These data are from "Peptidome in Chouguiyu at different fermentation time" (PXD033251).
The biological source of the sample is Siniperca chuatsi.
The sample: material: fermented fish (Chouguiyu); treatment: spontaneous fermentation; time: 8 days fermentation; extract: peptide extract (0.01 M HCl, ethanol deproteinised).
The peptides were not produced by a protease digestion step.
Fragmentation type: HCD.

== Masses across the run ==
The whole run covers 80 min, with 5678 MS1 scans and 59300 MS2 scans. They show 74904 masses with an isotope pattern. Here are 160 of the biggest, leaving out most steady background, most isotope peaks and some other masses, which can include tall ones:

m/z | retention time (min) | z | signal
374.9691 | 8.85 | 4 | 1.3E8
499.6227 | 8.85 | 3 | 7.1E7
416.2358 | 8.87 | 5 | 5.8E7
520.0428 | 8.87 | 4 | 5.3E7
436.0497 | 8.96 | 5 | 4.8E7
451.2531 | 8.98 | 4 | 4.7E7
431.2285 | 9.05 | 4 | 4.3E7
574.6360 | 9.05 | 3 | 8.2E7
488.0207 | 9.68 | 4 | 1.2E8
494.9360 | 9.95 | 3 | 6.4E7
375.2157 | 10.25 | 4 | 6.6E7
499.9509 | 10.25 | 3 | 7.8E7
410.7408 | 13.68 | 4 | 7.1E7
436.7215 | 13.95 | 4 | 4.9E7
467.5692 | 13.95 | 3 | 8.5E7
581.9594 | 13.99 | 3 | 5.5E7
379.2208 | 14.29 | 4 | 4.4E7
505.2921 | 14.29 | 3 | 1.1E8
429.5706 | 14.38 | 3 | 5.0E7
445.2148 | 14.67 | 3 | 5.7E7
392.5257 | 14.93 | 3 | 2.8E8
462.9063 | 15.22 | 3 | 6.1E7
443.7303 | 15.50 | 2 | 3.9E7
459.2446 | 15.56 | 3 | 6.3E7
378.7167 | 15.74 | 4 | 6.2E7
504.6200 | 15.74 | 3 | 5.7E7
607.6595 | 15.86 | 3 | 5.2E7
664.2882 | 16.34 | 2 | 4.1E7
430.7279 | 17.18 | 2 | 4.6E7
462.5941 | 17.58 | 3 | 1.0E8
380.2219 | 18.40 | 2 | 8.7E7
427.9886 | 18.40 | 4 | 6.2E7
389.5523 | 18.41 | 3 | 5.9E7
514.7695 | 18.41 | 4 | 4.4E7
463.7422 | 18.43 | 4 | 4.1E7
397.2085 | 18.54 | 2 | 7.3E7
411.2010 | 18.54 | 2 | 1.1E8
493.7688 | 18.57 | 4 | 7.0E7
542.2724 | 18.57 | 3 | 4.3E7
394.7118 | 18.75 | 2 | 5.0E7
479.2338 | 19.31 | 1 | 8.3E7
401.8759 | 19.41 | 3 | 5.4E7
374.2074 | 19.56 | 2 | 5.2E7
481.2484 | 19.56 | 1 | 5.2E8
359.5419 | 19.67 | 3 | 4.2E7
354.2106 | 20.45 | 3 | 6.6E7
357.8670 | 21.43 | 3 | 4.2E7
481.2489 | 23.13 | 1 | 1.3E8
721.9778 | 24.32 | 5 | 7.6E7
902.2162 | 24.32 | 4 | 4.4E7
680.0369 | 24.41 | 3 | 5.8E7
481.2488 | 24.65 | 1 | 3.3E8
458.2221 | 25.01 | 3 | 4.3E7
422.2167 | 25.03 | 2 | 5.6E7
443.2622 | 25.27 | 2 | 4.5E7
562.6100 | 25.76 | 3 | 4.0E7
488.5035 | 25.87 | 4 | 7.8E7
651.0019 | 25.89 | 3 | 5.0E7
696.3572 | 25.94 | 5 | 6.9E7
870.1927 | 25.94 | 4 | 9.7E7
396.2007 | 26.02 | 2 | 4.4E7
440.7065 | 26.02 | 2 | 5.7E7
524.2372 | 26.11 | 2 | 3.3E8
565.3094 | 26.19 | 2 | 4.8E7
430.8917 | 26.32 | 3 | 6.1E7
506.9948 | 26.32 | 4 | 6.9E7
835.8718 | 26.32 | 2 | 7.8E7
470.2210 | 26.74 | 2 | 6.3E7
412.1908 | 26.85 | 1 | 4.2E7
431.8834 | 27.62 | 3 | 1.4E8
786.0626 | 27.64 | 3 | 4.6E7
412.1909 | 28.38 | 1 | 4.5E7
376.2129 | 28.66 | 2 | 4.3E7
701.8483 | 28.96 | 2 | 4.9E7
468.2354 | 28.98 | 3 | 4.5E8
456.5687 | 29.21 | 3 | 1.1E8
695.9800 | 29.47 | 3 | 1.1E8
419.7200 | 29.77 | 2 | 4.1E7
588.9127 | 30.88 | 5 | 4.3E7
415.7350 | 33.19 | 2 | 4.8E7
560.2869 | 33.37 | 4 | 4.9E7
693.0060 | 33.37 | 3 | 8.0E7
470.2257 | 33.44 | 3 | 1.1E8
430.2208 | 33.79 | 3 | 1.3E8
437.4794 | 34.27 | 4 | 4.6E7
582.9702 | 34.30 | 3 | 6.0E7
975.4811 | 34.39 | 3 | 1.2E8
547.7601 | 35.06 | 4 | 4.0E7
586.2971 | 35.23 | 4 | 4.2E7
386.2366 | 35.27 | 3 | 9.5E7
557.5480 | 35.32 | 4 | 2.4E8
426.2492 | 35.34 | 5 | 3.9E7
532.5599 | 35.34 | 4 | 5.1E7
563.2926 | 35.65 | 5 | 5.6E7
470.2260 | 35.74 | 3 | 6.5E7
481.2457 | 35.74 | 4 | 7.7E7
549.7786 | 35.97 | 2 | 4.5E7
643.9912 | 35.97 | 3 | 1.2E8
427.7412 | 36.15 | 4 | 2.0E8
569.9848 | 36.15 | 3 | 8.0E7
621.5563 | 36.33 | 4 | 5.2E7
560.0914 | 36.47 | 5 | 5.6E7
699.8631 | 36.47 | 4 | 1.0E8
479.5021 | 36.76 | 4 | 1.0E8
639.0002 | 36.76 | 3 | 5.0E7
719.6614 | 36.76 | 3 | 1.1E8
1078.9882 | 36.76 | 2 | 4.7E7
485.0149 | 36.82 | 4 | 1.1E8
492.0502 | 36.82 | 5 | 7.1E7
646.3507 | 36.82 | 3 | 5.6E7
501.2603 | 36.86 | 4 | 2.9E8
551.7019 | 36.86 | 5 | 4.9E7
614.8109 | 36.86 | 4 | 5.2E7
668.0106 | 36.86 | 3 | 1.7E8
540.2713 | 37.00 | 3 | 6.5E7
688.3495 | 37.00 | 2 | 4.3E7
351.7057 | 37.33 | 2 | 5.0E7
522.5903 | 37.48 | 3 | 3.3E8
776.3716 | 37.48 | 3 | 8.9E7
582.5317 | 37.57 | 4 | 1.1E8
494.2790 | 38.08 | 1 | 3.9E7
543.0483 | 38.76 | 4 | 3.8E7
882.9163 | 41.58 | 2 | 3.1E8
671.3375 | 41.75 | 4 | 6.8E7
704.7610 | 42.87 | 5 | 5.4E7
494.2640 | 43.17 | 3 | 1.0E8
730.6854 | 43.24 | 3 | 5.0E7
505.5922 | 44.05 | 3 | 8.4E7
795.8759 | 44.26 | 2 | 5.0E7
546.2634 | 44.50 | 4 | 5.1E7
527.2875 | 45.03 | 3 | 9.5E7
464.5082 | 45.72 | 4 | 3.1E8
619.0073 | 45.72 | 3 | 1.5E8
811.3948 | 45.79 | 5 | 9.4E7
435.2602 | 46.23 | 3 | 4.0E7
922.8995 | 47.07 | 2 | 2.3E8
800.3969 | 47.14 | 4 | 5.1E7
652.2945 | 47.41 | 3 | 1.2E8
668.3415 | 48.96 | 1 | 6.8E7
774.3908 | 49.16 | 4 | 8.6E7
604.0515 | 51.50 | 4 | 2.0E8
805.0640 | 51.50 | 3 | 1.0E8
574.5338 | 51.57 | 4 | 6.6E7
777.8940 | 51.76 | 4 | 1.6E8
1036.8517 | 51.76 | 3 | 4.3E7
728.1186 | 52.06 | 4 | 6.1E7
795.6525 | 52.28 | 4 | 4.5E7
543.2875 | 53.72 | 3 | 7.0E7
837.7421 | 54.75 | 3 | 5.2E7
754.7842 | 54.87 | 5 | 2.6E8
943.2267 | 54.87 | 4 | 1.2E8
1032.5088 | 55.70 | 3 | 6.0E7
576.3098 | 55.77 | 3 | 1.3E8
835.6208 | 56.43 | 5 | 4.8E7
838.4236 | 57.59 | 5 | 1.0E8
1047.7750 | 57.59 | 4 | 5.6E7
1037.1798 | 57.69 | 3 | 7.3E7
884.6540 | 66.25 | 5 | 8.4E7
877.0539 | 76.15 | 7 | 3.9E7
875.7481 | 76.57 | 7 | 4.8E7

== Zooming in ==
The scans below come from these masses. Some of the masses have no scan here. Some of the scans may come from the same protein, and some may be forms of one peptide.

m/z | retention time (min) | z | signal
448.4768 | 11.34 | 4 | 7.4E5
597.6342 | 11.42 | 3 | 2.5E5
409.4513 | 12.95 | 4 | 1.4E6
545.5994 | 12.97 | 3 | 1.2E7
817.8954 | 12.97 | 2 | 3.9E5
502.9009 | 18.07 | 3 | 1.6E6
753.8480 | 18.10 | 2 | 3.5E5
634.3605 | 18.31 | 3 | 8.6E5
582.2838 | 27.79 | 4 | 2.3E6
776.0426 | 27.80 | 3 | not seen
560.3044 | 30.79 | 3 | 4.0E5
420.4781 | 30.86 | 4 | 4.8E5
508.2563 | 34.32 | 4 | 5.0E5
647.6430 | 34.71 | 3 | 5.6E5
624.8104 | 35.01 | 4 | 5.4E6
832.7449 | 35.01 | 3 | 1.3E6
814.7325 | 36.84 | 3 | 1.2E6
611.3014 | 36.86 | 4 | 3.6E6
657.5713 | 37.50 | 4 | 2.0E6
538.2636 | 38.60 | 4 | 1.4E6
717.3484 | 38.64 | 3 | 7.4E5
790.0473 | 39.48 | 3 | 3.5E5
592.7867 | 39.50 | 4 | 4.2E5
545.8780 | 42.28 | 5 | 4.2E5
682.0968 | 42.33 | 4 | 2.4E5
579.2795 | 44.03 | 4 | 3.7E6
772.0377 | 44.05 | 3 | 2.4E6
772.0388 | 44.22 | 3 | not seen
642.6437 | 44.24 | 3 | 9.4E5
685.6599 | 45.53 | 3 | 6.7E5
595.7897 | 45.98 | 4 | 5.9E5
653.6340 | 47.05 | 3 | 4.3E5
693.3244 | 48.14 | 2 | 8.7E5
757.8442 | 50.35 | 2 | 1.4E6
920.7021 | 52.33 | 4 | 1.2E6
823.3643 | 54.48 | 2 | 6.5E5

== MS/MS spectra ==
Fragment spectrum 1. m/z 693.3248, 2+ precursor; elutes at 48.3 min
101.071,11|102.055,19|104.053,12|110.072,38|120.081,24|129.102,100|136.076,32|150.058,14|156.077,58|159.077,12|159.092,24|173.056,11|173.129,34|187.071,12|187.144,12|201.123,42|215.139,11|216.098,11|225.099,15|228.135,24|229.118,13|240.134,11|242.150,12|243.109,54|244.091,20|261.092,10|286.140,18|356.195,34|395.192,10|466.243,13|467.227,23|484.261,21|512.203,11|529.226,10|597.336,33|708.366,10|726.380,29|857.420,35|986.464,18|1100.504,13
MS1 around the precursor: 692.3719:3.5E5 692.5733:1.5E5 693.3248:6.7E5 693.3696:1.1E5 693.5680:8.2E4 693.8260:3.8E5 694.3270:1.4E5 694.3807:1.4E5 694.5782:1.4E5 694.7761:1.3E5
Peaks accounted for:
  156.08 y1 +H
  243.11 y2 +S
  356.20 y3 +L
  597.34 y5 +IQ
  726.38 y6 +E
  857.42 y7 +M
  986.46 y8 +E
  1100.50 y9 +N
  173.06 b2 +GD
  286.14 b3 +L
  529.23 b5 +NE
  225.10 y2-H2O
  466.24 y4-H2O
  467.23 y4-NH3
  708.37 y6-H2O
  512.20 b5-NH3
  173.13 LS-CO internal
  201.12 LS internal
  216.10 NE-CO internal
  228.14 LN internal
  229.12 DL internal
  242.15 IQ internal
  244.09 NE internal
  261.09 EM internal
  101.07 immonium Q
  102.06 immonium E
  104.05 immonium M
  110.07 immonium H
Peptide: GDLNEMEIQLSH - 0.99

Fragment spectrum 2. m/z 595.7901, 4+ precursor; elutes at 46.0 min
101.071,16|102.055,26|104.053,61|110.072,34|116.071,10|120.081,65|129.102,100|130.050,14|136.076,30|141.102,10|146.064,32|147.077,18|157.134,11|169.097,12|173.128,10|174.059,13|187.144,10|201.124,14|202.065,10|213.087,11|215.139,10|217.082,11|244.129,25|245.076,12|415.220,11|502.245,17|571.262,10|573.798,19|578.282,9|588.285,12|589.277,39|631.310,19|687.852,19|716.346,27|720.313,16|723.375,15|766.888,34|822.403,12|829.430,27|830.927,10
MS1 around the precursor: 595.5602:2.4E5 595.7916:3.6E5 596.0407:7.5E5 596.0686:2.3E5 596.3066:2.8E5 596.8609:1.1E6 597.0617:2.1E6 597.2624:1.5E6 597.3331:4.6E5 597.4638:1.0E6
Peaks accounted for:
  573.80 y10 2+
  631.31 y11 2+ +D
  687.85 y12 2+ +L
  723.38 y13 2+ +A
  766.89 y14 2+ +S
  830.93 y15 2+ +Q
  502.25 b4
  589.28 b5 +S
  720.31 b6 +M
  822.40 y15-NH3 2+
  120.08 b2-NH3 2+
  571.26 b5-H2O
  101.07 immonium Q
  102.06 immonium E
  104.05 immonium M
Peptide: RVMDSMQSALDSEVRSRNDAL - 0.90

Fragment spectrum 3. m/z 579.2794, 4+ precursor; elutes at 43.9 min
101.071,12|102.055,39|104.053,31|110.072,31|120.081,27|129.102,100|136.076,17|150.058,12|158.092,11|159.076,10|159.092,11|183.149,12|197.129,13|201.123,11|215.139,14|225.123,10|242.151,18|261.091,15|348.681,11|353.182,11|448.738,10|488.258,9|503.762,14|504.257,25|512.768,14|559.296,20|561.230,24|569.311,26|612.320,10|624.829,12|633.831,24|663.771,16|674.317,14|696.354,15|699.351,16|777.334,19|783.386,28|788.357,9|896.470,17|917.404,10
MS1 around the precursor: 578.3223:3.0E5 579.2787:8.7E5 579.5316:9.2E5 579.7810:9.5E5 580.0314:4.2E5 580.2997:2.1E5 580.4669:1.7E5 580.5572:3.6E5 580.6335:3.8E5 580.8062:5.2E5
Peaks accounted for:
  488.26 y4
  559.30 y5 +A
  696.35 y6 +H
  348.68 y6 2+
  783.39 y7 +S
  896.47 y8 +L
  448.74 y8 2+
  512.77 y9 2+ +Q
  569.31 y10 2+ +I
  633.83 y11 2+ +E
  699.35 y12 2+ +M
  561.23 b5
  674.32 b6 +L
  788.36 b7 +N
  917.40 b8 +E
  503.76 y9-H2O 2+
  504.26 y9-NH3 2+
  624.83 y11-H2O 2+
  201.12 LS internal
  242.15 IQ internal
  261.09 ME internal
  101.07 immonium Q
  102.06 immonium E
  104.05 immonium M
  110.07 immonium H
Peptide: KMEGDLNEMEIQLSHANRQA - 0.99

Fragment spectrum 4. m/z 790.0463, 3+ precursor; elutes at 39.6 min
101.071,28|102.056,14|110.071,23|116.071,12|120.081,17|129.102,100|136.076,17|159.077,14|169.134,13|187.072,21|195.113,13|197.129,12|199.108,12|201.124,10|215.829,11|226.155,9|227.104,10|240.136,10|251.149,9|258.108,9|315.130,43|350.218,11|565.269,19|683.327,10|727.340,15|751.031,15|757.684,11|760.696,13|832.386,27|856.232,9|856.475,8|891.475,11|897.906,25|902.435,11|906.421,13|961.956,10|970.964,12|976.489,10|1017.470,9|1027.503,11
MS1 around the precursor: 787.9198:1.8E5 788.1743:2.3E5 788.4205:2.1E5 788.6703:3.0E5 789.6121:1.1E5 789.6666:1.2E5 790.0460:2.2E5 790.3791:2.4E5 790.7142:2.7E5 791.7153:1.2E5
Peaks accounted for:
  902.44 y16 2+
  970.96 y17 2+ +H
  1027.50 y18 2+ +L
  187.07 b2 +DA
  315.13 b3 +Q
  565.27 b5 +LH
  832.39 b15 2+
  897.91 b16 2+ +M
  961.96 b17 2+ +K
  1017.47 b18-H2O 2+
  159.08 a2
  101.07 immonium Q
  102.06 immonium E
  110.07 immonium H
Peptide: DAQLHLDDAVRGQEDMKEQVA - 0.90

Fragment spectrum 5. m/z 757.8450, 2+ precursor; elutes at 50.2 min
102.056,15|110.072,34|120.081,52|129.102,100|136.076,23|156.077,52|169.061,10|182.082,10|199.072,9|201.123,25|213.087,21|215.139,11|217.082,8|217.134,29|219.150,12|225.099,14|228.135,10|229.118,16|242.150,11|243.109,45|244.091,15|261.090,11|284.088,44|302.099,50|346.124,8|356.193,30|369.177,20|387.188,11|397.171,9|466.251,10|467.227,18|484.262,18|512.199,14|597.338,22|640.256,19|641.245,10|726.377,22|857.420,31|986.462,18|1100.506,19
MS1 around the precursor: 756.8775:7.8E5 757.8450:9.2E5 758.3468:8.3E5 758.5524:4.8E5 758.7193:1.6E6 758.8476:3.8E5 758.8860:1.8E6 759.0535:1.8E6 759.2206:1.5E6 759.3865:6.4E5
Compared with scan 1, this peptide measures about 129.04 Da heavier. Shared peaks include scan 1's y1, y2, y3, y5, y6, y7, y8 and y9. Shifted by that mass: that scan's b2 to 302.10 (b3 here).
Peaks accounted for:
  156.08 y1 +H
  243.11 y2 +S
  356.19 y3 +L
  597.34 y5 +IQ
  726.38 y6 +E
  857.42 y7 +M
  986.46 y8 +E
  1100.51 y9 +N
  302.10 b3 +EGD
  225.10 y2-H2O
  467.23 y4-NH3
  169.06 b2-H2O
  284.09 b3-H2O
  397.17 b4-H2O
  512.20 b5-NH3
  640.26 b6-H2O
  641.25 b6-NH3
  102.06 a1
  201.12 LS internal
  228.14 LN internal
  229.12 DL internal
  242.15 IQ internal
  244.09 NE internal
  261.09 EM internal
  110.07 immonium H
Peptide: EGDLNEMEIQLSH - 0.99

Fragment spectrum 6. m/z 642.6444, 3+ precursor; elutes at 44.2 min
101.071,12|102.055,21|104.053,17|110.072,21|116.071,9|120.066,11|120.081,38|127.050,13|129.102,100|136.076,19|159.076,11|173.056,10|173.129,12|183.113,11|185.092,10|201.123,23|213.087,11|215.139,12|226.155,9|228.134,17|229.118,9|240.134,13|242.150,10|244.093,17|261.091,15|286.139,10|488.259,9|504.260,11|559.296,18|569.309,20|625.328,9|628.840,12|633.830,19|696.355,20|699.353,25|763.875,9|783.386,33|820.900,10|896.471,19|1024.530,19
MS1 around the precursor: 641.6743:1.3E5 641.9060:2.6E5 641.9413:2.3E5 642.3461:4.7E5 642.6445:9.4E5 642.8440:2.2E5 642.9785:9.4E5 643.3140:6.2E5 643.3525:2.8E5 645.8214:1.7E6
Against scan 3, this peptide measures about 388.18 Da lighter. Recurring here: scan 3's y4, y5, y6, y7, y8, y10 2+, y11 2+ and y12 2+. Shifted by that mass: that scan's b5 to 173.06 (b2 here), b6 to 286.14 (b3 here).
Peaks accounted for:
  488.26 y4
  559.30 y5 +A
  696.36 y6 +H
  783.39 y7 +S
  896.47 y8 +L
  1024.53 y9 +Q
  569.31 y10 2+ +I
  633.83 y11 2+ +E
  699.35 y12 2+ +M
  763.88 y13 2+ +E
  820.90 y14 2+ +N
  173.06 b2 +GD
  286.14 b3 +L
  504.26 y9-NH3 2+
  173.13 LS-CO internal
  183.11 LS-H2O internal
  201.12 LS internal
  228.13 LN internal
  229.12 DL internal
  242.15 IQ internal
  244.09 NE internal
  261.09 EM internal
  101.07 immonium Q
  102.06 immonium E
  104.05 immonium M
  110.07 immonium H
Peptide: GDLNEMEIQLSHANRQA - 0.99

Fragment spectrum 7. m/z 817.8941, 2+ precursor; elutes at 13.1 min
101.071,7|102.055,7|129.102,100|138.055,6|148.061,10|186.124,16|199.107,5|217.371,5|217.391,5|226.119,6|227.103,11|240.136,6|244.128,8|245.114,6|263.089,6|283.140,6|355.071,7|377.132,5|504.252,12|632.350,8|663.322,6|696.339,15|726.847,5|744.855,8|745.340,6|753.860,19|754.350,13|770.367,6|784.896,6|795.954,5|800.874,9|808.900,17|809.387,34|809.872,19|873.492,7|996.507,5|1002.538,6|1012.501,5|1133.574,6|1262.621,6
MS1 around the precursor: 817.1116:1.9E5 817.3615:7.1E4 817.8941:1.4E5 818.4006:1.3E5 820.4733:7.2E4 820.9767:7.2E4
Peaks accounted for:
  504.25 y4
  632.35 y5 +K
  873.49 y7 +QI
  1002.54 y8 +E
  1133.57 y9 +M
  1262.62 y10 +E
  696.34 y11 2+ +E
  753.86 y12 2+ +D
  244.13 b2 +KD
  744.86 b12 2+
  745.34 y12-NH3 2+
  226.12 b2-H2O
  227.10 b2-NH3
  808.90 precursor-H2O 2+
  809.39 precursor-NH3 2+
  101.07 immonium Q
  102.06 immonium E
Peptide: KDEEMEQIKRNSQ - 0.99

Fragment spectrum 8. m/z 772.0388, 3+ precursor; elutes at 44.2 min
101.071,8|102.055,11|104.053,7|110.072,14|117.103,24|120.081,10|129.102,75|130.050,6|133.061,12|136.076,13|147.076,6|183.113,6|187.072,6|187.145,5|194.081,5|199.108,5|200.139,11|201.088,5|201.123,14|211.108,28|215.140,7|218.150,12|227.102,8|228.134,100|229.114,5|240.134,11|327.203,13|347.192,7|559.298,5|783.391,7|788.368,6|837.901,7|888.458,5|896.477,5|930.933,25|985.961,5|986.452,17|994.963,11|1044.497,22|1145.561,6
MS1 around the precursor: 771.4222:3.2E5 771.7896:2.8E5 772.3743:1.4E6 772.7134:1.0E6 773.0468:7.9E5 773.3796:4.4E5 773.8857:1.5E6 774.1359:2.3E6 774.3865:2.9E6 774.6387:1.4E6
Same neutral mass as scan 3, at another charge and at about the same time. The peaks in common include that scan's b7, y5, y7 and y8.
Peaks accounted for:
  559.30 y5
  783.39 y7 +SH
  896.48 y8 +L
  788.37 b7
  201.09 y2-NH3
  101.07 immonium Q
  102.06 immonium E
  104.05 immonium M
  110.07 immonium H
Peptide: KMEGDLNEMEIQLSHANRQA - 0.60
Probable second peptide in the scan: VQVQGEVEDSVQEARNAEEKA, charge 3, m/z 772.38; its peaks: y2 218.15, b2 228.13, b3 327.20, y3 347.19, y8 888.46, y10 1145.56

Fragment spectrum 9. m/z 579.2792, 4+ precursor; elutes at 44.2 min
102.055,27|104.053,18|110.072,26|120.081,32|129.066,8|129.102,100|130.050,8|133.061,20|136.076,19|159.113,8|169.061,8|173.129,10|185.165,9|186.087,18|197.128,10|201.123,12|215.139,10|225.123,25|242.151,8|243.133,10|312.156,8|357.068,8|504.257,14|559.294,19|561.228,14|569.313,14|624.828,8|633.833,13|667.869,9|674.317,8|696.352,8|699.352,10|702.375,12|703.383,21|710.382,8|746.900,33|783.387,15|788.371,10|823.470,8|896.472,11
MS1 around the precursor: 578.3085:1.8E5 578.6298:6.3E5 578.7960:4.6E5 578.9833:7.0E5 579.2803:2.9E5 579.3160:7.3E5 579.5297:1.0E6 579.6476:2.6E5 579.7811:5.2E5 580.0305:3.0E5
Same precursor as scan 3 and at about the same time. Shared peaks include scan 3's b7, y5, y6, y7, y8, y10 2+, y11 2+ and y12 2+.
Peaks accounted for:
  559.29 y5
  696.35 y6 +H
  783.39 y7 +S
  896.47 y8 +L
  569.31 y10 2+ +IQ
  633.83 y11 2+ +E
  699.35 y12 2+ +M
  561.23 b5
  674.32 b6 +L
  788.37 b7 +N
  504.26 y9-NH3 2+
  624.83 y11-H2O 2+
  186.09 b3-H2O 2+
  102.06 immonium E
  104.05 immonium M
  110.07 immonium H
Peptide: KMEGDLNEMEIQLSHANRQA - 0.99

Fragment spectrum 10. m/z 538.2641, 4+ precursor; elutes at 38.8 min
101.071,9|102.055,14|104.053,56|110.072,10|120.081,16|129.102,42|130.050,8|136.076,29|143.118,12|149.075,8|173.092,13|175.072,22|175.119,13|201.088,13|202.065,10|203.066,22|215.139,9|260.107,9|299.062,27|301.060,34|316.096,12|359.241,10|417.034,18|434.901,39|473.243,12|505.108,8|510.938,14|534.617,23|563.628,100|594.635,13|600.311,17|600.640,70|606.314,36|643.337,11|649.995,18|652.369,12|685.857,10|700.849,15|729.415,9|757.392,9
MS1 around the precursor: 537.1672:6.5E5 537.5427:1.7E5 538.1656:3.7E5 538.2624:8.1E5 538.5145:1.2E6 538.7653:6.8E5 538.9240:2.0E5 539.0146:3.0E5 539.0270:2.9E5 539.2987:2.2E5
Peaks accounted for:
  175.12 y1 +R
  359.24 y3 +AL
  434.90 y11 3+
  473.24 y12 3+ +D
  510.94 y13 3+ +L
  534.62 y14 3+ +A
  563.63 y15 3+ +S
  606.31 y16 3+ +Q
  650.00 y17 3+ +M
  203.07 b2 +DS
  643.34 y11-NH3 2+
  700.85 y12-NH3 2+
  757.39 y13-NH3 2+
  316.10 b3-H2O
  175.07 a2
  260.11 MQ internal
  101.07 immonium Q
  102.06 immonium E
  104.05 immonium M
Peptide: DSMQSALDSEVRSRNDALR - 0.99

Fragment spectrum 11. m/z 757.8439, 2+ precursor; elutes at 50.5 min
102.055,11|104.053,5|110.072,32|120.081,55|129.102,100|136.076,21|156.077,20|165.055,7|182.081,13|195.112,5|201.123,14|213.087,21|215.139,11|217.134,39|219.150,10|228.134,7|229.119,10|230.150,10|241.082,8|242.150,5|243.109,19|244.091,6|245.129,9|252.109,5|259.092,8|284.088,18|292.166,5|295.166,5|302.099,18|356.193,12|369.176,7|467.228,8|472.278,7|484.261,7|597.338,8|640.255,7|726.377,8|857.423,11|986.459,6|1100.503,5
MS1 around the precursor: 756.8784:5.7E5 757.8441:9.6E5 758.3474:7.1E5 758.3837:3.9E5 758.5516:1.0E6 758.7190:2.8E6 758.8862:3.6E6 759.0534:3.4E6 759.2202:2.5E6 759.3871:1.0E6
The same precursor as scan 5 and at about the same time. Shared peaks include scan 5's y1, y2, y3, y5, y6, y7, y8 and y9.
Peaks accounted for:
  156.08 y1 +H
  243.11 y2 +S
  356.19 y3 +L
  597.34 y5 +IQ
  726.38 y6 +E
  857.42 y7 +M
  986.46 y8 +E
  1100.50 y9 +N
  302.10 b3 +EGD
  467.23 y4-NH3
  284.09 b3-H2O
  640.26 b6-H2O
  102.06 a1
  104.05 immonium M
  110.07 immonium H
Peptide: EGDLNEMEIQLSH - 0.99

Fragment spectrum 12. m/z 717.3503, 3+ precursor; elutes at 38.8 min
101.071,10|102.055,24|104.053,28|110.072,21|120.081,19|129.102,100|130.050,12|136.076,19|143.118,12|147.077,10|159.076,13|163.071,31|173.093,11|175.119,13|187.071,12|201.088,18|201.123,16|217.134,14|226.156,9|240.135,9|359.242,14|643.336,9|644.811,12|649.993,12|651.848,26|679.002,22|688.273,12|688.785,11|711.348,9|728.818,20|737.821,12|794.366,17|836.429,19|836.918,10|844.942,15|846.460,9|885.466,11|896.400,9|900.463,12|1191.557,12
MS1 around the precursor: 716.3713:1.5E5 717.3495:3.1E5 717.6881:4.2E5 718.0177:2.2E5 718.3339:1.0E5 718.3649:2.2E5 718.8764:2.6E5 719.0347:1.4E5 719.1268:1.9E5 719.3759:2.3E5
Same neutral mass as scan 10, at another charge and at about the same time. The peaks in common include scan 10's y1, y3 and y17 3+.
Peaks accounted for:
  175.12 y1 +R
  359.24 y3 +AL
  651.85 y11 2+
  844.94 y15 2+
  649.99 y17 3+ +MQ
  679.00 y18 3+ +S
  896.40 b16 2+
  643.34 y11-NH3 2+
  836.43 y15-NH3 2+
  900.46 y16-NH3 2+
  711.35 precursor-H2O 3+
  101.07 immonium Q
  102.06 immonium E
  104.05 immonium M
Peptide: DSMQSALDSEVRSRNDALR - 0.60

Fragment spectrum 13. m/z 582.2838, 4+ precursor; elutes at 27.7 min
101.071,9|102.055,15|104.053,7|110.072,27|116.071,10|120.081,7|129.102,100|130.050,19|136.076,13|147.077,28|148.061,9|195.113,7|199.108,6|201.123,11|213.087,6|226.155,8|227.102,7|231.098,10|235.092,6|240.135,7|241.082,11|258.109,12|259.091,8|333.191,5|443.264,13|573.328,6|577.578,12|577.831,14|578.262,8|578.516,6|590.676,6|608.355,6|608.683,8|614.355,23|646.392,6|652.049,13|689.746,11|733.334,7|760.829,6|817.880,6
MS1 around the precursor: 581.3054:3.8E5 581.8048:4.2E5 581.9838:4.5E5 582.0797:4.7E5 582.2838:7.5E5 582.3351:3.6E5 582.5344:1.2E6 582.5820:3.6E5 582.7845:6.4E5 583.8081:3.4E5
Peaks accounted for:
  147.08 y1 +Q
  760.83 y13 2+
  733.33 y19 3+
  130.05 y1-NH3
  258.11 y2-H2O
  259.09 y2-NH3
  227.10 b2-NH3
  101.07 immonium Q
  102.06 immonium E
  104.05 immonium M
  110.07 immonium H
Peptide: KDAQLHLDDAVRGQEDMKEQ - 0.60

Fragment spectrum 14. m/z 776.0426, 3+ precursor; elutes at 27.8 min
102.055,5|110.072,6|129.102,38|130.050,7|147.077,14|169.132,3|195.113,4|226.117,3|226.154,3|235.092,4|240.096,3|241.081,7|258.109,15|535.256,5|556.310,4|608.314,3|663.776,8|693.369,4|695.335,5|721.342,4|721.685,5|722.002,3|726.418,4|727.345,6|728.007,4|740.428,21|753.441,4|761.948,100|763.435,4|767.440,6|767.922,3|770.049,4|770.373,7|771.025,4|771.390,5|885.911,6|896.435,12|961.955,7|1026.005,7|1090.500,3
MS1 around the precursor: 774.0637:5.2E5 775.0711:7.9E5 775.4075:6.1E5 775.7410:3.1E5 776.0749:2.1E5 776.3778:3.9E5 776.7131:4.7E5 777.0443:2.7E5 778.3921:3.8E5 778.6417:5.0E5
Peaks accounted for:
  147.08 y1 +Q
  535.26 y4 +MKE
  885.91 y15 2+
  556.31 b5
  693.37 b6 +H
  896.44 b16 2+
  961.96 b17 2+ +M
  1026.01 b18 2+ +K
  130.05 y1-NH3
  258.11 y2-H2O
  226.12 b2-H2O
  770.37 precursor-NH3 3+
  102.06 immonium E
  110.07 immonium H
Peptide: KDAQLHLDDAVRGQEDMKEQ - 0.90

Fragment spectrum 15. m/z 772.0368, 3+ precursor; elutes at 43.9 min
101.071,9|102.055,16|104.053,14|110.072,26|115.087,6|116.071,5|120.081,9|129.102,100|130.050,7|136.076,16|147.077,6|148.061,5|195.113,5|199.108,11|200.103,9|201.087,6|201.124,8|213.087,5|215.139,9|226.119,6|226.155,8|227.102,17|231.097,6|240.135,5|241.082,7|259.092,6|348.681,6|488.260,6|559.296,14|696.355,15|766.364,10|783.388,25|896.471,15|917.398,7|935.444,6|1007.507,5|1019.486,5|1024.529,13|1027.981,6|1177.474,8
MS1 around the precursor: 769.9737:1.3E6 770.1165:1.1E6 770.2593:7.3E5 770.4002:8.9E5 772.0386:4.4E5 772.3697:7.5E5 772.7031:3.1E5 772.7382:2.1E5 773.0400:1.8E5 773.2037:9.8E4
The same neutral mass as scan 3, at another charge and at about the same time. Recurring here: scan 3's b8, y4, y5, y6, y6 2+, y7 and y8.
Peaks accounted for:
  488.26 y4
  559.30 y5 +A
  696.36 y6 +H
  348.68 y6 2+
  783.39 y7 +S
  896.47 y8 +L
  1024.53 y9 +Q
  1027.98 y18 2+
  917.40 b8
  766.36 b13 2+
  200.10 y2-H2O
  201.09 y2-NH3
  1007.51 y9-NH3
  101.07 immonium Q
  102.06 immonium E
  104.05 immonium M
  110.07 immonium H
Peptide: KMEGDLNEMEIQLSHANRQA - 0.90

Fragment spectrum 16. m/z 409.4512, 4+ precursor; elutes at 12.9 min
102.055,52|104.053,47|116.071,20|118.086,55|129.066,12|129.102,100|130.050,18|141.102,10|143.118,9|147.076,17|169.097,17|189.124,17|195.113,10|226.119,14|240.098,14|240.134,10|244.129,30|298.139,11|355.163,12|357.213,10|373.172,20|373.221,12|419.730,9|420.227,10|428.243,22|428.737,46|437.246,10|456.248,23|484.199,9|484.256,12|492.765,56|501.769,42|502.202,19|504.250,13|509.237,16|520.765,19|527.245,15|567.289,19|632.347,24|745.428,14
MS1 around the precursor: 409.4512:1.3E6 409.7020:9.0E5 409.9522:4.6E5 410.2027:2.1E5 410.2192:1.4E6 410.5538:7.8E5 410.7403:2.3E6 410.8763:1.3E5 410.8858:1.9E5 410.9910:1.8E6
The same neutral mass as scan 7, in a different charge state and at about the same time. Recurring here: scan 7's b2, y4 and y5.
Peaks accounted for:
  147.08 y1 +Q
  504.25 y4 +RNS
  632.35 y5 +K
  745.43 y6 +I
  373.22 y6 2+
  437.25 y7 2+ +Q
  501.77 y8 2+ +E
  567.29 y9 2+ +M
  244.13 b2 +KD
  373.17 b3 +E
  129.07 y1-H2O
  130.05 y1-NH3
  428.24 y7-H2O 2+
  428.74 y7-NH3 2+
  492.77 y8-H2O 2+
  226.12 b2-H2O
  355.16 b3-H2O
  484.20 b4-H2O
  102.06 immonium E
  104.05 immonium M
Peptide: KDEEMEQIKRNSQ - 0.99

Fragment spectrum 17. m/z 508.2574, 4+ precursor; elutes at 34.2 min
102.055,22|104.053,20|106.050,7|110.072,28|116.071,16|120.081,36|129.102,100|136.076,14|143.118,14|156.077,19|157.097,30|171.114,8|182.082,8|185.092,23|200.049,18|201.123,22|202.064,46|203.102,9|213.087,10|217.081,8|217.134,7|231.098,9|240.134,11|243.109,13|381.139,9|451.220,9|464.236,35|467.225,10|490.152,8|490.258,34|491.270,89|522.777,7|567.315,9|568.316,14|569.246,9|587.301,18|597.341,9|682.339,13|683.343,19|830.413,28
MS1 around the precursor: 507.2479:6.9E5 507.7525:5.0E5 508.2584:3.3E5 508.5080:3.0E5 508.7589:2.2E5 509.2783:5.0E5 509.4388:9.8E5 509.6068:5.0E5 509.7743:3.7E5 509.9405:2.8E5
Relative to scan 5, this peptide measures about 515.33 Da heavier. The peaks in common include that scan's y1, y2 and y5.
Peaks accounted for:
  156.08 y1 +H
  243.11 y2 +S
  597.34 y5 +IQL
  129.10 b2 2+ +KK
  522.78 b9 2+
  587.30 b10 2+ +E
  467.23 y4-NH3
  102.06 immonium E
  104.05 immonium M
  110.07 immonium H
Peptide: KKKMEGDLNEMEIQLSH - 0.90

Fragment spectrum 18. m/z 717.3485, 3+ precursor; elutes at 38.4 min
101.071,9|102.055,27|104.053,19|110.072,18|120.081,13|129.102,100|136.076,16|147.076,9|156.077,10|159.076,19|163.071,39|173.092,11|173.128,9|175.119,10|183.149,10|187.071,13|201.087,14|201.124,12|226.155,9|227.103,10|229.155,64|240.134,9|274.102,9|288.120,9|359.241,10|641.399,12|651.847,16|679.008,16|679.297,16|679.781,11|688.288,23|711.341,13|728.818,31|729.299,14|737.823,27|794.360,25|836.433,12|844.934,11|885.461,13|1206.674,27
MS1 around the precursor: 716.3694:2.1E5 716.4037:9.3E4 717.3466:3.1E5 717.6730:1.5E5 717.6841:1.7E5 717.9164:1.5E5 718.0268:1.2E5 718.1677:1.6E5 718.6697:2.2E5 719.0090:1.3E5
Peaks accounted for:
  175.12 y1 +R
  359.24 y3 +AL
  651.85 y11 2+
  844.93 y15 2+
  679.01 y18 3+ +SMQ
  836.43 y15-NH3 2+
  711.34 precursor-H2O 3+
  101.07 immonium Q
  102.06 immonium E
  104.05 immonium M
Peptide: DSMQSALDSEVRSRNDALR - 0.60

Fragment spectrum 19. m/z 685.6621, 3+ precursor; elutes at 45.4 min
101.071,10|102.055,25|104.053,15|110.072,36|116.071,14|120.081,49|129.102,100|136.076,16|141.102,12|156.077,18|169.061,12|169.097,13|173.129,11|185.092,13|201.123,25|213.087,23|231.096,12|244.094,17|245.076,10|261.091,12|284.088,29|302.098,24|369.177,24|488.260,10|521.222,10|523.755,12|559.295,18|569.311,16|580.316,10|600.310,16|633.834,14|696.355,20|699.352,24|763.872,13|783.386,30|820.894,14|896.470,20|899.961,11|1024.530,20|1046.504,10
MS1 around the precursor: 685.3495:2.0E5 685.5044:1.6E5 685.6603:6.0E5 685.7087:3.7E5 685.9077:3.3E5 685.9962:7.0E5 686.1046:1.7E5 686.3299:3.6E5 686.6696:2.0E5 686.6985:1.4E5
Against scan 6, the neutral mass is about 129.05 Da heavier. The peaks in common include scan 6's y7, y8, y9, y10 2+, y11 2+, y12 2+, y13 2+ and y14 2+.
Peaks accounted for:
  488.26 y4
  559.30 y5 +A
  696.36 y6 +H
  783.39 y7 +S
  896.47 y8 +L
  1024.53 y9 +Q
  569.31 y10 2+ +I
  633.83 y11 2+ +E
  699.35 y12 2+ +M
  763.87 y13 2+ +E
  820.89 y14 2+ +N
  302.10 b3 +EGD
  169.06 b2-H2O
  284.09 b3-H2O
  102.06 a1
  173.13 LS-CO internal
  201.12 LS internal
  244.09 NE internal
  261.09 EM internal
  101.07 immonium Q
  104.05 immonium M
  110.07 immonium H
Peptide: EGDLNEMEIQLSHANRQA - 0.90

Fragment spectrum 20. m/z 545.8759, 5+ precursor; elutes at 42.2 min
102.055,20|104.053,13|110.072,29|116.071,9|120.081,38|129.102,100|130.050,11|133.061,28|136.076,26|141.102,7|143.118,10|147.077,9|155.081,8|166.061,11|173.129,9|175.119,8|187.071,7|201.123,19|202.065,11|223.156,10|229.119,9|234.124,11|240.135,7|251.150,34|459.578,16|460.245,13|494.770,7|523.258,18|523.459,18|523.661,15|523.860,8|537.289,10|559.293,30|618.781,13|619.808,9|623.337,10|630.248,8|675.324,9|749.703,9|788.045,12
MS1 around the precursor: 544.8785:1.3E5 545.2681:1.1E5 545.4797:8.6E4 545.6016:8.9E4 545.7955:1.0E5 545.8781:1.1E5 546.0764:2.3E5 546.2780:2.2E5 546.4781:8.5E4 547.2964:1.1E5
Peaks accounted for:
  175.12 y1 +R
  494.77 y8 2+
  559.29 y9 2+ +E
  623.34 y10 2+ +K
  459.58 y11 3+ +M
  749.70 y19 3+
  788.05 y20 3+ +D
  523.26 y22 5+ +HL
  251.15 b2 +LH
  240.14 b4 2+ +LD
  675.32 b12 2+
  223.16 a2
  102.06 immonium E
  104.05 immonium M
  110.07 immonium H
  523.46 y22 5+ isotope
  523.66 y22 5+ 2nd isotope
  523.86 y22 5+ 3rd isotope
Peptide: LHLDDAVRGQEDMKEQVAMVERR - 0.90

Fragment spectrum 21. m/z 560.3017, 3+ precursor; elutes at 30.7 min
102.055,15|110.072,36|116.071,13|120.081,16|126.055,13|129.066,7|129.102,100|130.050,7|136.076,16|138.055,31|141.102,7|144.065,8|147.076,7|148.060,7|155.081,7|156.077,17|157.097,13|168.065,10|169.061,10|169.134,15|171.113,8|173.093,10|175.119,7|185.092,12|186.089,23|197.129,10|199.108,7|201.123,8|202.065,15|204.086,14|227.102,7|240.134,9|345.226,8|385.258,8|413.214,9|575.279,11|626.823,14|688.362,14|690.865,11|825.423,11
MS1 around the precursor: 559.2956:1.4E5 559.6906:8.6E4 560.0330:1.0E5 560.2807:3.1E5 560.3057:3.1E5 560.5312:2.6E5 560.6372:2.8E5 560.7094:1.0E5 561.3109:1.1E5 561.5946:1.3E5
Peaks accounted for:
  175.12 y1 +R
  345.23 y3 +AV
  575.28 y5 +DD
  688.36 y6 +L
  825.42 y7 +H
  413.21 y7 2+
  626.82 y11 2+
  690.87 y12 2+ +K
  186.09 b2 +GQ
  169.06 b2-NH3
  110.07 immonium H
Peptide: GQLKDAQLHLDDAVR - 0.99

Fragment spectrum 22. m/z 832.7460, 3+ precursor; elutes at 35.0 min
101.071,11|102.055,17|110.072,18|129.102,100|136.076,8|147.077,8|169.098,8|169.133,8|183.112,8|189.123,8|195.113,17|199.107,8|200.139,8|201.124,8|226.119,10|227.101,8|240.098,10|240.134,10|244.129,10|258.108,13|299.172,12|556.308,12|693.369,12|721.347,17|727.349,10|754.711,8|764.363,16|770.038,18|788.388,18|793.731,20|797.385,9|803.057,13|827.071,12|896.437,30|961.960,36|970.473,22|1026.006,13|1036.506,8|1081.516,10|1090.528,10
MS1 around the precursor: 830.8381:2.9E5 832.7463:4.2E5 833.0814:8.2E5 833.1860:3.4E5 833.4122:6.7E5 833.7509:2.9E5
Compared with scan 4, the neutral mass is about 128.10 Da heavier. Moved by the same mass, divided by the ion's charge: that scan's b5 to 693.37 (b6 here), b15 2+ to 896.44 (b16 2+ here), b16 2+ to 961.96 (b17 2+ here), b17 2+ to 1026.01 (b18 2+ here).
Peaks accounted for:
  189.12 y2 +VA
  788.39 y14 2+
  244.13 b2 +KD
  556.31 b5 +AQL
  693.37 b6 +H
  1036.51 b9 +LDD
  896.44 b16 2+
  961.96 b17 2+ +M
  1026.01 b18 2+ +K
  1090.53 b19 2+ +E
  299.17 y3-H2O
  226.12 b2-H2O
  227.10 b2-NH3
  1081.52 b19-H2O 2+
  827.07 precursor-NH3 3+
  101.07 immonium Q
  102.06 immonium E
  110.07 immonium H
Peptide: KDAQLHLDDAVRGQEDMKEQVA - 0.90

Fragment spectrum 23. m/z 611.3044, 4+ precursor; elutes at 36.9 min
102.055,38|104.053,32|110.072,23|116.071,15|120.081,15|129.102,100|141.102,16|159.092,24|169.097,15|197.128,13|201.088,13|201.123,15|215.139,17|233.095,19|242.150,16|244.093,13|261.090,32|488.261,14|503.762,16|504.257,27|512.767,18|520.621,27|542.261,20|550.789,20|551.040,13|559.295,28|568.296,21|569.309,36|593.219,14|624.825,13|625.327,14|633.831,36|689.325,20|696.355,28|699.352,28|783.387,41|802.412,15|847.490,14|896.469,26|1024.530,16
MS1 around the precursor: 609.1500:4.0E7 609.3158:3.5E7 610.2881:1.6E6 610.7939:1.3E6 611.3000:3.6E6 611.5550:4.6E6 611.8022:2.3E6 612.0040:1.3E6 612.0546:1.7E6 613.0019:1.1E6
Compared with scan 15, the neutral mass is about 128.10 Da heavier. Recurring here: that scan's y4, y5, y6, y7, y8 and y9.
Peaks accounted for:
  488.26 y4
  559.30 y5 +A
  696.36 y6 +H
  783.39 y7 +S
  896.47 y8 +L
  1024.53 y9 +Q
  512.77 y9 2+
  569.31 y10 2+ +I
  633.83 y11 2+ +E
  699.35 y12 2+ +M
  129.10 b2 2+ +KK
  689.33 b6
  802.41 b7 +L
  201.09 y2-NH3
  503.76 y9-H2O 2+
  504.26 y9-NH3 2+
  624.83 y11-H2O 2+
  201.12 LS internal
  233.10 ME-CO internal
  242.15 IQ internal
  244.09 NE internal
  261.09 ME internal
  102.06 immonium E
  104.05 immonium M
  110.07 immonium H
  625.33 y11-H2O 2+ isotope
Peptide: KKMEGDLNEMEIQLSHANRQA - 0.99

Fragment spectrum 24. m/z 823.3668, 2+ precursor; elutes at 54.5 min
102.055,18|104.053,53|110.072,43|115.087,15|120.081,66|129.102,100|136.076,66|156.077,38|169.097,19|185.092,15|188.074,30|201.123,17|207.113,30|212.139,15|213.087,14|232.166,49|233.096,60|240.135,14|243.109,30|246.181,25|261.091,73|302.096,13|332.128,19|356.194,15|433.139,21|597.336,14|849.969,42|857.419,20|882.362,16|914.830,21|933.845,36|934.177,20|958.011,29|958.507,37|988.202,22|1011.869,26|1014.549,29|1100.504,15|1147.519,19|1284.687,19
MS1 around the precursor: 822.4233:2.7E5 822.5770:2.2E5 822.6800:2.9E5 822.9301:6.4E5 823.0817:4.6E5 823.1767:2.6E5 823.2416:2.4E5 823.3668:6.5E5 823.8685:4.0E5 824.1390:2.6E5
Compared with scan 5, this peptide measures about 131.04 Da heavier. The peaks in common include that scan's y1, y2, y3, y5, y7 and y9. Shifted by that mass: that scan's b3 to 433.14 (b4 here).
Peaks accounted for:
  156.08 y1 +H
  243.11 y2 +S
  356.19 y3 +L
  597.34 y5 +IQ
  857.42 y7 +ME
  1100.50 y9 +NE
  261.09 b2 +ME
  433.14 b4 +GD
  233.10 a2
  302.10 EGD internal
  102.06 immonium E
  104.05 immonium M
  110.07 immonium H
Peptide: MEGDLNEMEIQLSH - 0.99

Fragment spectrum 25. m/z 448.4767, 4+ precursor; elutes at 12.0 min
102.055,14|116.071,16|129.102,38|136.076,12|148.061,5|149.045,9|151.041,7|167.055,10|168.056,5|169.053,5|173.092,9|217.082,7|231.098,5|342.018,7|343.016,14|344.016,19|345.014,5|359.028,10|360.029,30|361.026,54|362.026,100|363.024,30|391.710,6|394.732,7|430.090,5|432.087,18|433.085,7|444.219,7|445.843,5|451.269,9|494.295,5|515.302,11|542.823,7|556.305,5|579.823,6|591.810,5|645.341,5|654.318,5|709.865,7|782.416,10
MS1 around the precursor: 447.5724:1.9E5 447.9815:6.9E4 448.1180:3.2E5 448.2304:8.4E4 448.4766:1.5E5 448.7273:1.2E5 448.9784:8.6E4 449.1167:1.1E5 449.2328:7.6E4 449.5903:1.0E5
Relative to scan 16, this peptide measures about 156.10 Da heavier. Moved by the same mass, divided by the ion's charge: that scan's y6 2+ to 451.27 (y7 2+ here), y7 2+ to 515.30 (y8 2+ here), y8 2+ to 579.82 (y9 2+ here), y9 2+ to 645.34 (y10 2+ here).
Peaks accounted for:
  394.73 y6 2+
  451.27 y7 2+ +I
  515.30 y8 2+ +Q
  579.82 y9 2+ +E
  645.34 y10 2+ +M
  709.87 y11 2+ +E
  444.22 precursor-NH3 4+
  102.06 immonium E
Peptide: KDEEMEQIKRNSQR - 0.90

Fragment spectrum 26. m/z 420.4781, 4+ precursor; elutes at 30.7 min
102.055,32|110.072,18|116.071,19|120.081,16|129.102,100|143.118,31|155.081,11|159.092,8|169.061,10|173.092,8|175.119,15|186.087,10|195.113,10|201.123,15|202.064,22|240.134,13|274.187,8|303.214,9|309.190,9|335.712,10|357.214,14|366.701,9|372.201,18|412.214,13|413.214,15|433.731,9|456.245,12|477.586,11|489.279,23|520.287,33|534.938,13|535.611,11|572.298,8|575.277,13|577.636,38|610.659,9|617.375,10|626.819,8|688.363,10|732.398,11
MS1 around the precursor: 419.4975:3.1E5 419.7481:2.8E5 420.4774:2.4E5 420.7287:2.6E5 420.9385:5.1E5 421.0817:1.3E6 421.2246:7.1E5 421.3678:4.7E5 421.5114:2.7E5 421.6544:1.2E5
The same neutral mass as scan 21, at another charge and at about the same time. Shared peaks include that scan's b2, y1, y5, y6, y7 2+ and y11 2+.
Peaks accounted for:
  175.12 y1 +R
  274.19 y2 +V
  575.28 y5 +DDA
  688.36 y6 +L
  413.21 y7 2+ +H
  626.82 y11 2+
  186.09 b2 +GQ
  169.06 b2-NH3
  110.07 immonium H
Peptide: GQLKDAQLHLDDAVR - 0.99

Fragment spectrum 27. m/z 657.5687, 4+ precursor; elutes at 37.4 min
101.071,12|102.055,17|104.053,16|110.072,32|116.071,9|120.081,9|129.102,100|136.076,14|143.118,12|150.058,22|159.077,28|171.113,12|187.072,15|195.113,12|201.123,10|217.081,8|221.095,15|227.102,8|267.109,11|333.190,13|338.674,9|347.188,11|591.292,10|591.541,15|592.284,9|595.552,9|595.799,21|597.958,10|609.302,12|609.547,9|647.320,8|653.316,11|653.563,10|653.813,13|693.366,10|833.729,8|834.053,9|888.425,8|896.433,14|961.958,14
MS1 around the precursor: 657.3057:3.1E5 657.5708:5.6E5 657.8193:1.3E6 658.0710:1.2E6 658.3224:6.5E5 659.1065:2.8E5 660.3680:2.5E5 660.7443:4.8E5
Relative to scan 22, this peptide measures about 131.03 Da heavier. Shared peaks include scan 22's b6, b16 2+ and b17 2+.
Peaks accounted for:
  150.06 y1 +M
  221.10 y2 +A
  833.73 y22 3+
  693.37 b6
  347.19 b6 2+
  896.43 b16 2+
  597.96 b16 3+
  961.96 b17 2+ +M
  227.10 b2-NH3
  338.67 b6-NH3 2+
  653.32 precursor-NH3 4+
  101.07 immonium Q
  102.06 immonium E
  104.05 immonium M
  110.07 immonium H
  653.56 precursor-NH3 4+ isotope
  653.81 precursor-NH3 4+ 2nd isotope
Peptide: KDAQLHLDDAVRGQEDMKEQVAM - 0.90

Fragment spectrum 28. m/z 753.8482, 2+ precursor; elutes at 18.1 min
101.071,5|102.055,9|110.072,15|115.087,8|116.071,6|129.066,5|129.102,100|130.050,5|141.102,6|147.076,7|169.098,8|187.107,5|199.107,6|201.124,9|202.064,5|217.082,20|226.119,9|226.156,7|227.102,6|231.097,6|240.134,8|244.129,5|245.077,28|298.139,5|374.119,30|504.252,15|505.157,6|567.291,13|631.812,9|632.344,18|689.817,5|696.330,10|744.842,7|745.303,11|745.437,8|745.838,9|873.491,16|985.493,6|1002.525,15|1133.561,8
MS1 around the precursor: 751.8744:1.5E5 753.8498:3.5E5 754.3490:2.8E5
Compared with scan 7, the neutral mass is about 128.09 Da lighter. Shared peaks include that scan's y4, y5, y7, y8, y9 and y11 2+.
Peaks accounted for:
  147.08 y1 +Q
  504.25 y4 +RNS
  632.34 y5 +K
  745.44 y6 +I
  873.49 y7 +Q
  1002.53 y8 +E
  1133.56 y9 +M
  567.29 y9 2+
  631.81 y10 2+ +E
  696.33 y11 2+ +E
  245.08 b2 +DE
  374.12 b3 +E
  505.16 b4 +M
  129.07 y1-H2O
  130.05 y1-NH3
  985.49 y8-NH3
  217.08 a2
  744.84 precursor-H2O 2+
  101.07 immonium Q
  102.06 immonium E
Peptide: DEEMEQIKRNSQ - 0.99

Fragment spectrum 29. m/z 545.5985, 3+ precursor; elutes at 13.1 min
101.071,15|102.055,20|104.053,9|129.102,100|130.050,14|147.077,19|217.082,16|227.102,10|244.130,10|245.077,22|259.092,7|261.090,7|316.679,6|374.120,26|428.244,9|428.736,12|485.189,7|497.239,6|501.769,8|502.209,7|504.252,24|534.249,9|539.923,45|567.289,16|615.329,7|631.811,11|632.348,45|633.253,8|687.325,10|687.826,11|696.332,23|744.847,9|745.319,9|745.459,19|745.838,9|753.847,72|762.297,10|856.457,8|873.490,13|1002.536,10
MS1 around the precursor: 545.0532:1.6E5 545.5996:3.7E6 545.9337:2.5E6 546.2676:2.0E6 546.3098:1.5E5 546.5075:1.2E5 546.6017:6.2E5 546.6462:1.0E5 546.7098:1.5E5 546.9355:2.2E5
The same neutral mass as scan 7, in a different charge state and at about the same time. The peaks in common include scan 7's b2, y4, y5, y7, y8, y11 2+ and y12 2+.
Peaks accounted for:
  147.08 y1 +Q
  504.25 y4 +RNS
  632.35 y5 +K
  316.68 y5 2+
  873.49 y7 +QI
  1002.54 y8 +E
  501.77 y8 2+
  567.29 y9 2+ +M
  631.81 y10 2+ +E
  696.33 y11 2+ +E
  753.85 y12 2+ +D
  244.13 b2 +KD
  502.21 b4 +EE
  633.25 b5 +M
  762.30 b6 +E
  130.05 y1-NH3
  217.08 y2-NH3
  856.46 y7-NH3
  428.24 y7-H2O 2+
  428.74 y7-NH3 2+
  687.33 y11-H2O 2+
  687.83 y11-NH3 2+
  227.10 b2-NH3
  485.19 b4-NH3
  539.92 precursor-NH3 3+
  245.08 DE internal
  259.09 EE internal
  261.09 EM internal
  374.12 DEE internal
  101.07 immonium Q
  102.06 immonium E
  104.05 immonium M
Peptide: KDEEMEQIKRNSQ - 0.99

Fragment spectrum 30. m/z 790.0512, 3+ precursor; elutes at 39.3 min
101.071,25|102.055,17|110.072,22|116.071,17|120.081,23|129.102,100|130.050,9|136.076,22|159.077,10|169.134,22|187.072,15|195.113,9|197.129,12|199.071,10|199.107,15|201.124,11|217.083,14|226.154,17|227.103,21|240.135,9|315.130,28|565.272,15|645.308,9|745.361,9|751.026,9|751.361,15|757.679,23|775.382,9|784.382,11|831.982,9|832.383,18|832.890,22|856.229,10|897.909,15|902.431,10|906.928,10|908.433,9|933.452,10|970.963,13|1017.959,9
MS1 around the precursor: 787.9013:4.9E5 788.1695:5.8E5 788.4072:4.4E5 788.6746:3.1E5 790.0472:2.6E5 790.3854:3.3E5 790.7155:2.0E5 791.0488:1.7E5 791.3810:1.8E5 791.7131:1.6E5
The same precursor as scan 4 and at about the same time. Shared peaks include that scan's b2, b3, b5, b15 2+, b16 2+, y16 2+ and y17 2+.
Peaks accounted for:
  902.43 y16 2+
  970.96 y17 2+ +H
  187.07 b2 +DA
  315.13 b3 +Q
  565.27 b5 +LH
  832.38 b15 2+
  897.91 b16 2+ +M
  775.38 b7-H2O
  1017.96 b18-NH3 2+
  159.08 a2
  101.07 immonium Q
  102.06 immonium E
  110.07 immonium H
  832.89 b15 2+ isotope
Peptide: DAQLHLDDAVRGQEDMKEQVA - 0.90

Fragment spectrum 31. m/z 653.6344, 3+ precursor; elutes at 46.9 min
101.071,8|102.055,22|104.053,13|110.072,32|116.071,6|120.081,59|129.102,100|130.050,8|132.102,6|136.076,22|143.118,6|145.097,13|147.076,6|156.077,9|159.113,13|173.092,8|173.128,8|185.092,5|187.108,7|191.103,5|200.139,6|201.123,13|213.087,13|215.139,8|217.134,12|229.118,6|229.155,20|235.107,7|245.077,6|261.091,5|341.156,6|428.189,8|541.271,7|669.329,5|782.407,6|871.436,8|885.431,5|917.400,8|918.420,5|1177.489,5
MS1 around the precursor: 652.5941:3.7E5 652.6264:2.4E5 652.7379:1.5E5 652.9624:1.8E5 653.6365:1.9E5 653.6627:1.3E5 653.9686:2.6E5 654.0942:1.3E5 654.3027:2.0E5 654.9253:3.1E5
Against scan 3, the neutral mass is about 355.21 Da lighter. Shared peaks include that scan's b8. Shifted by that mass: scan 3's y6 to 341.16 (y3 here), y7 to 428.19 (y4 here), y8 to 541.27 (y5 here).
Peaks accounted for:
  341.16 y3 +HAN
  428.19 y4 +S
  541.27 y5 +L
  669.33 y6 +Q
  782.41 y7 +I
  917.40 b8
  1177.49 b10 +ME
  101.07 immonium Q
  102.06 immonium E
  104.05 immonium M
  110.07 immonium H
Peptide: KMEGDLNEMEIQLSHAN - 0.90

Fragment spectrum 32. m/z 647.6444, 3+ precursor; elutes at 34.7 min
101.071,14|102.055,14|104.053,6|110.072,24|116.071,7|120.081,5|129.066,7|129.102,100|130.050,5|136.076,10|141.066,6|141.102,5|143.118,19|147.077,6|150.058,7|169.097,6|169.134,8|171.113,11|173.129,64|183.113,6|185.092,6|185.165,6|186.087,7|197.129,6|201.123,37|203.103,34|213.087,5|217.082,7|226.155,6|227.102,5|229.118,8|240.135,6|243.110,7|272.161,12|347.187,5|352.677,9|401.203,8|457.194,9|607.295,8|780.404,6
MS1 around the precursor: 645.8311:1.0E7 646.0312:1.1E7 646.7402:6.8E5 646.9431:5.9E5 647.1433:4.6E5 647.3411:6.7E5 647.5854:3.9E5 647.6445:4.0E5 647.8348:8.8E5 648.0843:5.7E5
Peaks accounted for:
  150.06 y1 +M
  347.19 b6 2+
  227.10 b2-NH3
  101.07 immonium Q
  102.06 immonium E
  104.05 immonium M
  110.07 immonium H
Peptide: KDAQLHLDDAVRGQEDM - 0.60

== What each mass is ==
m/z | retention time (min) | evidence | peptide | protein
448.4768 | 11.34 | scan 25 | KDEEMEQIKRNSQR | Fast skeletal muscle myosin heavy chain isoform 3 (G0YU50)
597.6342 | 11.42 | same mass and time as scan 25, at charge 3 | KDEEMEQIKRNSQR | Fast skeletal muscle myosin heavy chain isoform 3 (G0YU50)
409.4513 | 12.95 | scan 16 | KDEEMEQIKRNSQ | Fast skeletal muscle myosin heavy chain isoform 3 (G0YU50)
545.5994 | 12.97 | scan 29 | KDEEMEQIKRNSQ | Fast skeletal muscle myosin heavy chain isoform 3 (G0YU50)
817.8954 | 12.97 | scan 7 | KDEEMEQIKRNSQ | Fast skeletal muscle myosin heavy chain isoform 3 (G0YU50)
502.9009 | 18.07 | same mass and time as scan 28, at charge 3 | DEEMEQIKRNSQ | Fast skeletal muscle myosin heavy chain isoform 3 (G0YU50)
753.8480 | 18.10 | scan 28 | DEEMEQIKRNSQ | Fast skeletal muscle myosin heavy chain isoform 3 (G0YU50)
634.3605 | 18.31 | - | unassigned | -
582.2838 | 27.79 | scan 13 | KDAQLHLDDAVRGQEDMKEQ (uncertain) | Fast skeletal muscle myosin heavy chain isoform 3 (G0YU50), if the peptide is right
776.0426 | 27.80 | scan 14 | KDAQLHLDDAVRGQEDMKEQ | Fast skeletal muscle myosin heavy chain isoform 3 (G0YU50)
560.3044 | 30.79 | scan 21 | GQLKDAQLHLDDAVR | Fast skeletal muscle myosin heavy chain isoform 3 (G0YU50)
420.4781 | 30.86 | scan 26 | GQLKDAQLHLDDAVR | Fast skeletal muscle myosin heavy chain isoform 3 (G0YU50)
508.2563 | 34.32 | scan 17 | KKKMEGDLNEMEIQLSH | Fast skeletal muscle myosin heavy chain isoform 3 (G0YU50)
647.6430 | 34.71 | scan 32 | KDAQLHLDDAVRGQEDM (uncertain) | Fast skeletal muscle myosin heavy chain isoform 3 (G0YU50), if the peptide is right
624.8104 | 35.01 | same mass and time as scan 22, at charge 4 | KDAQLHLDDAVRGQEDMKEQVA | Fast skeletal muscle myosin heavy chain isoform 3 (G0YU50)
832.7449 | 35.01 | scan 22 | KDAQLHLDDAVRGQEDMKEQVA | Fast skeletal muscle myosin heavy chain isoform 3 (G0YU50)
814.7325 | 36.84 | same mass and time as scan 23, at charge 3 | KKMEGDLNEMEIQLSHANRQA | Fast skeletal muscle myosin heavy chain isoform 3 (G0YU50)
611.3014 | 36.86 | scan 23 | KKMEGDLNEMEIQLSHANRQA | Fast skeletal muscle myosin heavy chain isoform 3 (G0YU50)
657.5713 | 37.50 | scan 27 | KDAQLHLDDAVRGQEDMKEQVAM | Fast skeletal muscle myosin heavy chain isoform 3 (G0YU50)
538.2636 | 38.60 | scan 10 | DSMQSALDSEVRSRNDALR | Fast skeletal muscle myosin heavy chain isoform 3 (G0YU50)
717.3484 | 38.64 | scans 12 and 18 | DSMQSALDSEVRSRNDALR (uncertain) | Fast skeletal muscle myosin heavy chain isoform 3 (G0YU50), if the peptide is right
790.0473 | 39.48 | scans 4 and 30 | DAQLHLDDAVRGQEDMKEQVA | Fast skeletal muscle myosin heavy chain isoform 3 (G0YU50)
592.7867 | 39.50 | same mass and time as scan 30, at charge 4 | DAQLHLDDAVRGQEDMKEQVA | Fast skeletal muscle myosin heavy chain isoform 3 (G0YU50)
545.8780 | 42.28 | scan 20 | LHLDDAVRGQEDMKEQVAMVERR | Fast skeletal muscle myosin heavy chain isoform 3 (G0YU50)
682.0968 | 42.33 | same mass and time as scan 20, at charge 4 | LHLDDAVRGQEDMKEQVAMVERR | Fast skeletal muscle myosin heavy chain isoform 3 (G0YU50)
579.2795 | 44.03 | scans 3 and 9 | KMEGDLNEMEIQLSHANRQA | Fast skeletal muscle myosin heavy chain isoform 3 (G0YU50)
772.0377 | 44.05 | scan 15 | KMEGDLNEMEIQLSHANRQA | Fast skeletal muscle myosin heavy chain isoform 3 (G0YU50)
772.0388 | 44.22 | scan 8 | KMEGDLNEMEIQLSHANRQA (uncertain) | Fast skeletal muscle myosin heavy chain isoform 3 (G0YU50), if the peptide is right
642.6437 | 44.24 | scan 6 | GDLNEMEIQLSHANRQA | Fast skeletal muscle myosin heavy chain isoform 3 (G0YU50)
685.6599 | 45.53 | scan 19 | EGDLNEMEIQLSHANRQA | Fast skeletal muscle myosin heavy chain isoform 3 (G0YU50)
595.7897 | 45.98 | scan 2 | RVMDSMQSALDSEVRSRNDAL | Fast skeletal muscle myosin heavy chain isoform 3 (G0YU50)
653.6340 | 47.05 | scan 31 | KMEGDLNEMEIQLSHAN | Fast skeletal muscle myosin heavy chain isoform 3 (G0YU50)
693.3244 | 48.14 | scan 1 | GDLNEMEIQLSH | Fast skeletal muscle myosin heavy chain isoform 3 (G0YU50)
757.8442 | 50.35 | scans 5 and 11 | EGDLNEMEIQLSH | Fast skeletal muscle myosin heavy chain isoform 3 (G0YU50)
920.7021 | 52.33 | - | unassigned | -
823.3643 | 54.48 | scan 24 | MEGDLNEMEIQLSH | Fast skeletal muscle myosin heavy chain isoform 3 (G0YU50)

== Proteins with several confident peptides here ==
- Scans 1, 2, 3, 4, 5, 6, 7, 9, 10, 11, 14, 15, 16, 17, 19, 20, 21, 22, 23, 24, 25, 26, 27, 28, 29, 30 and 31: 20 peptides of Fast skeletal muscle myosin heavy chain isoform 3 (G0YU50, Siniperca chuatsi). These scans cover residues 1582-1616, 1618-1639 and 1651-1680 of its 1937 residues. Scans 8, 12, 13, 18 and 32 may belong here too.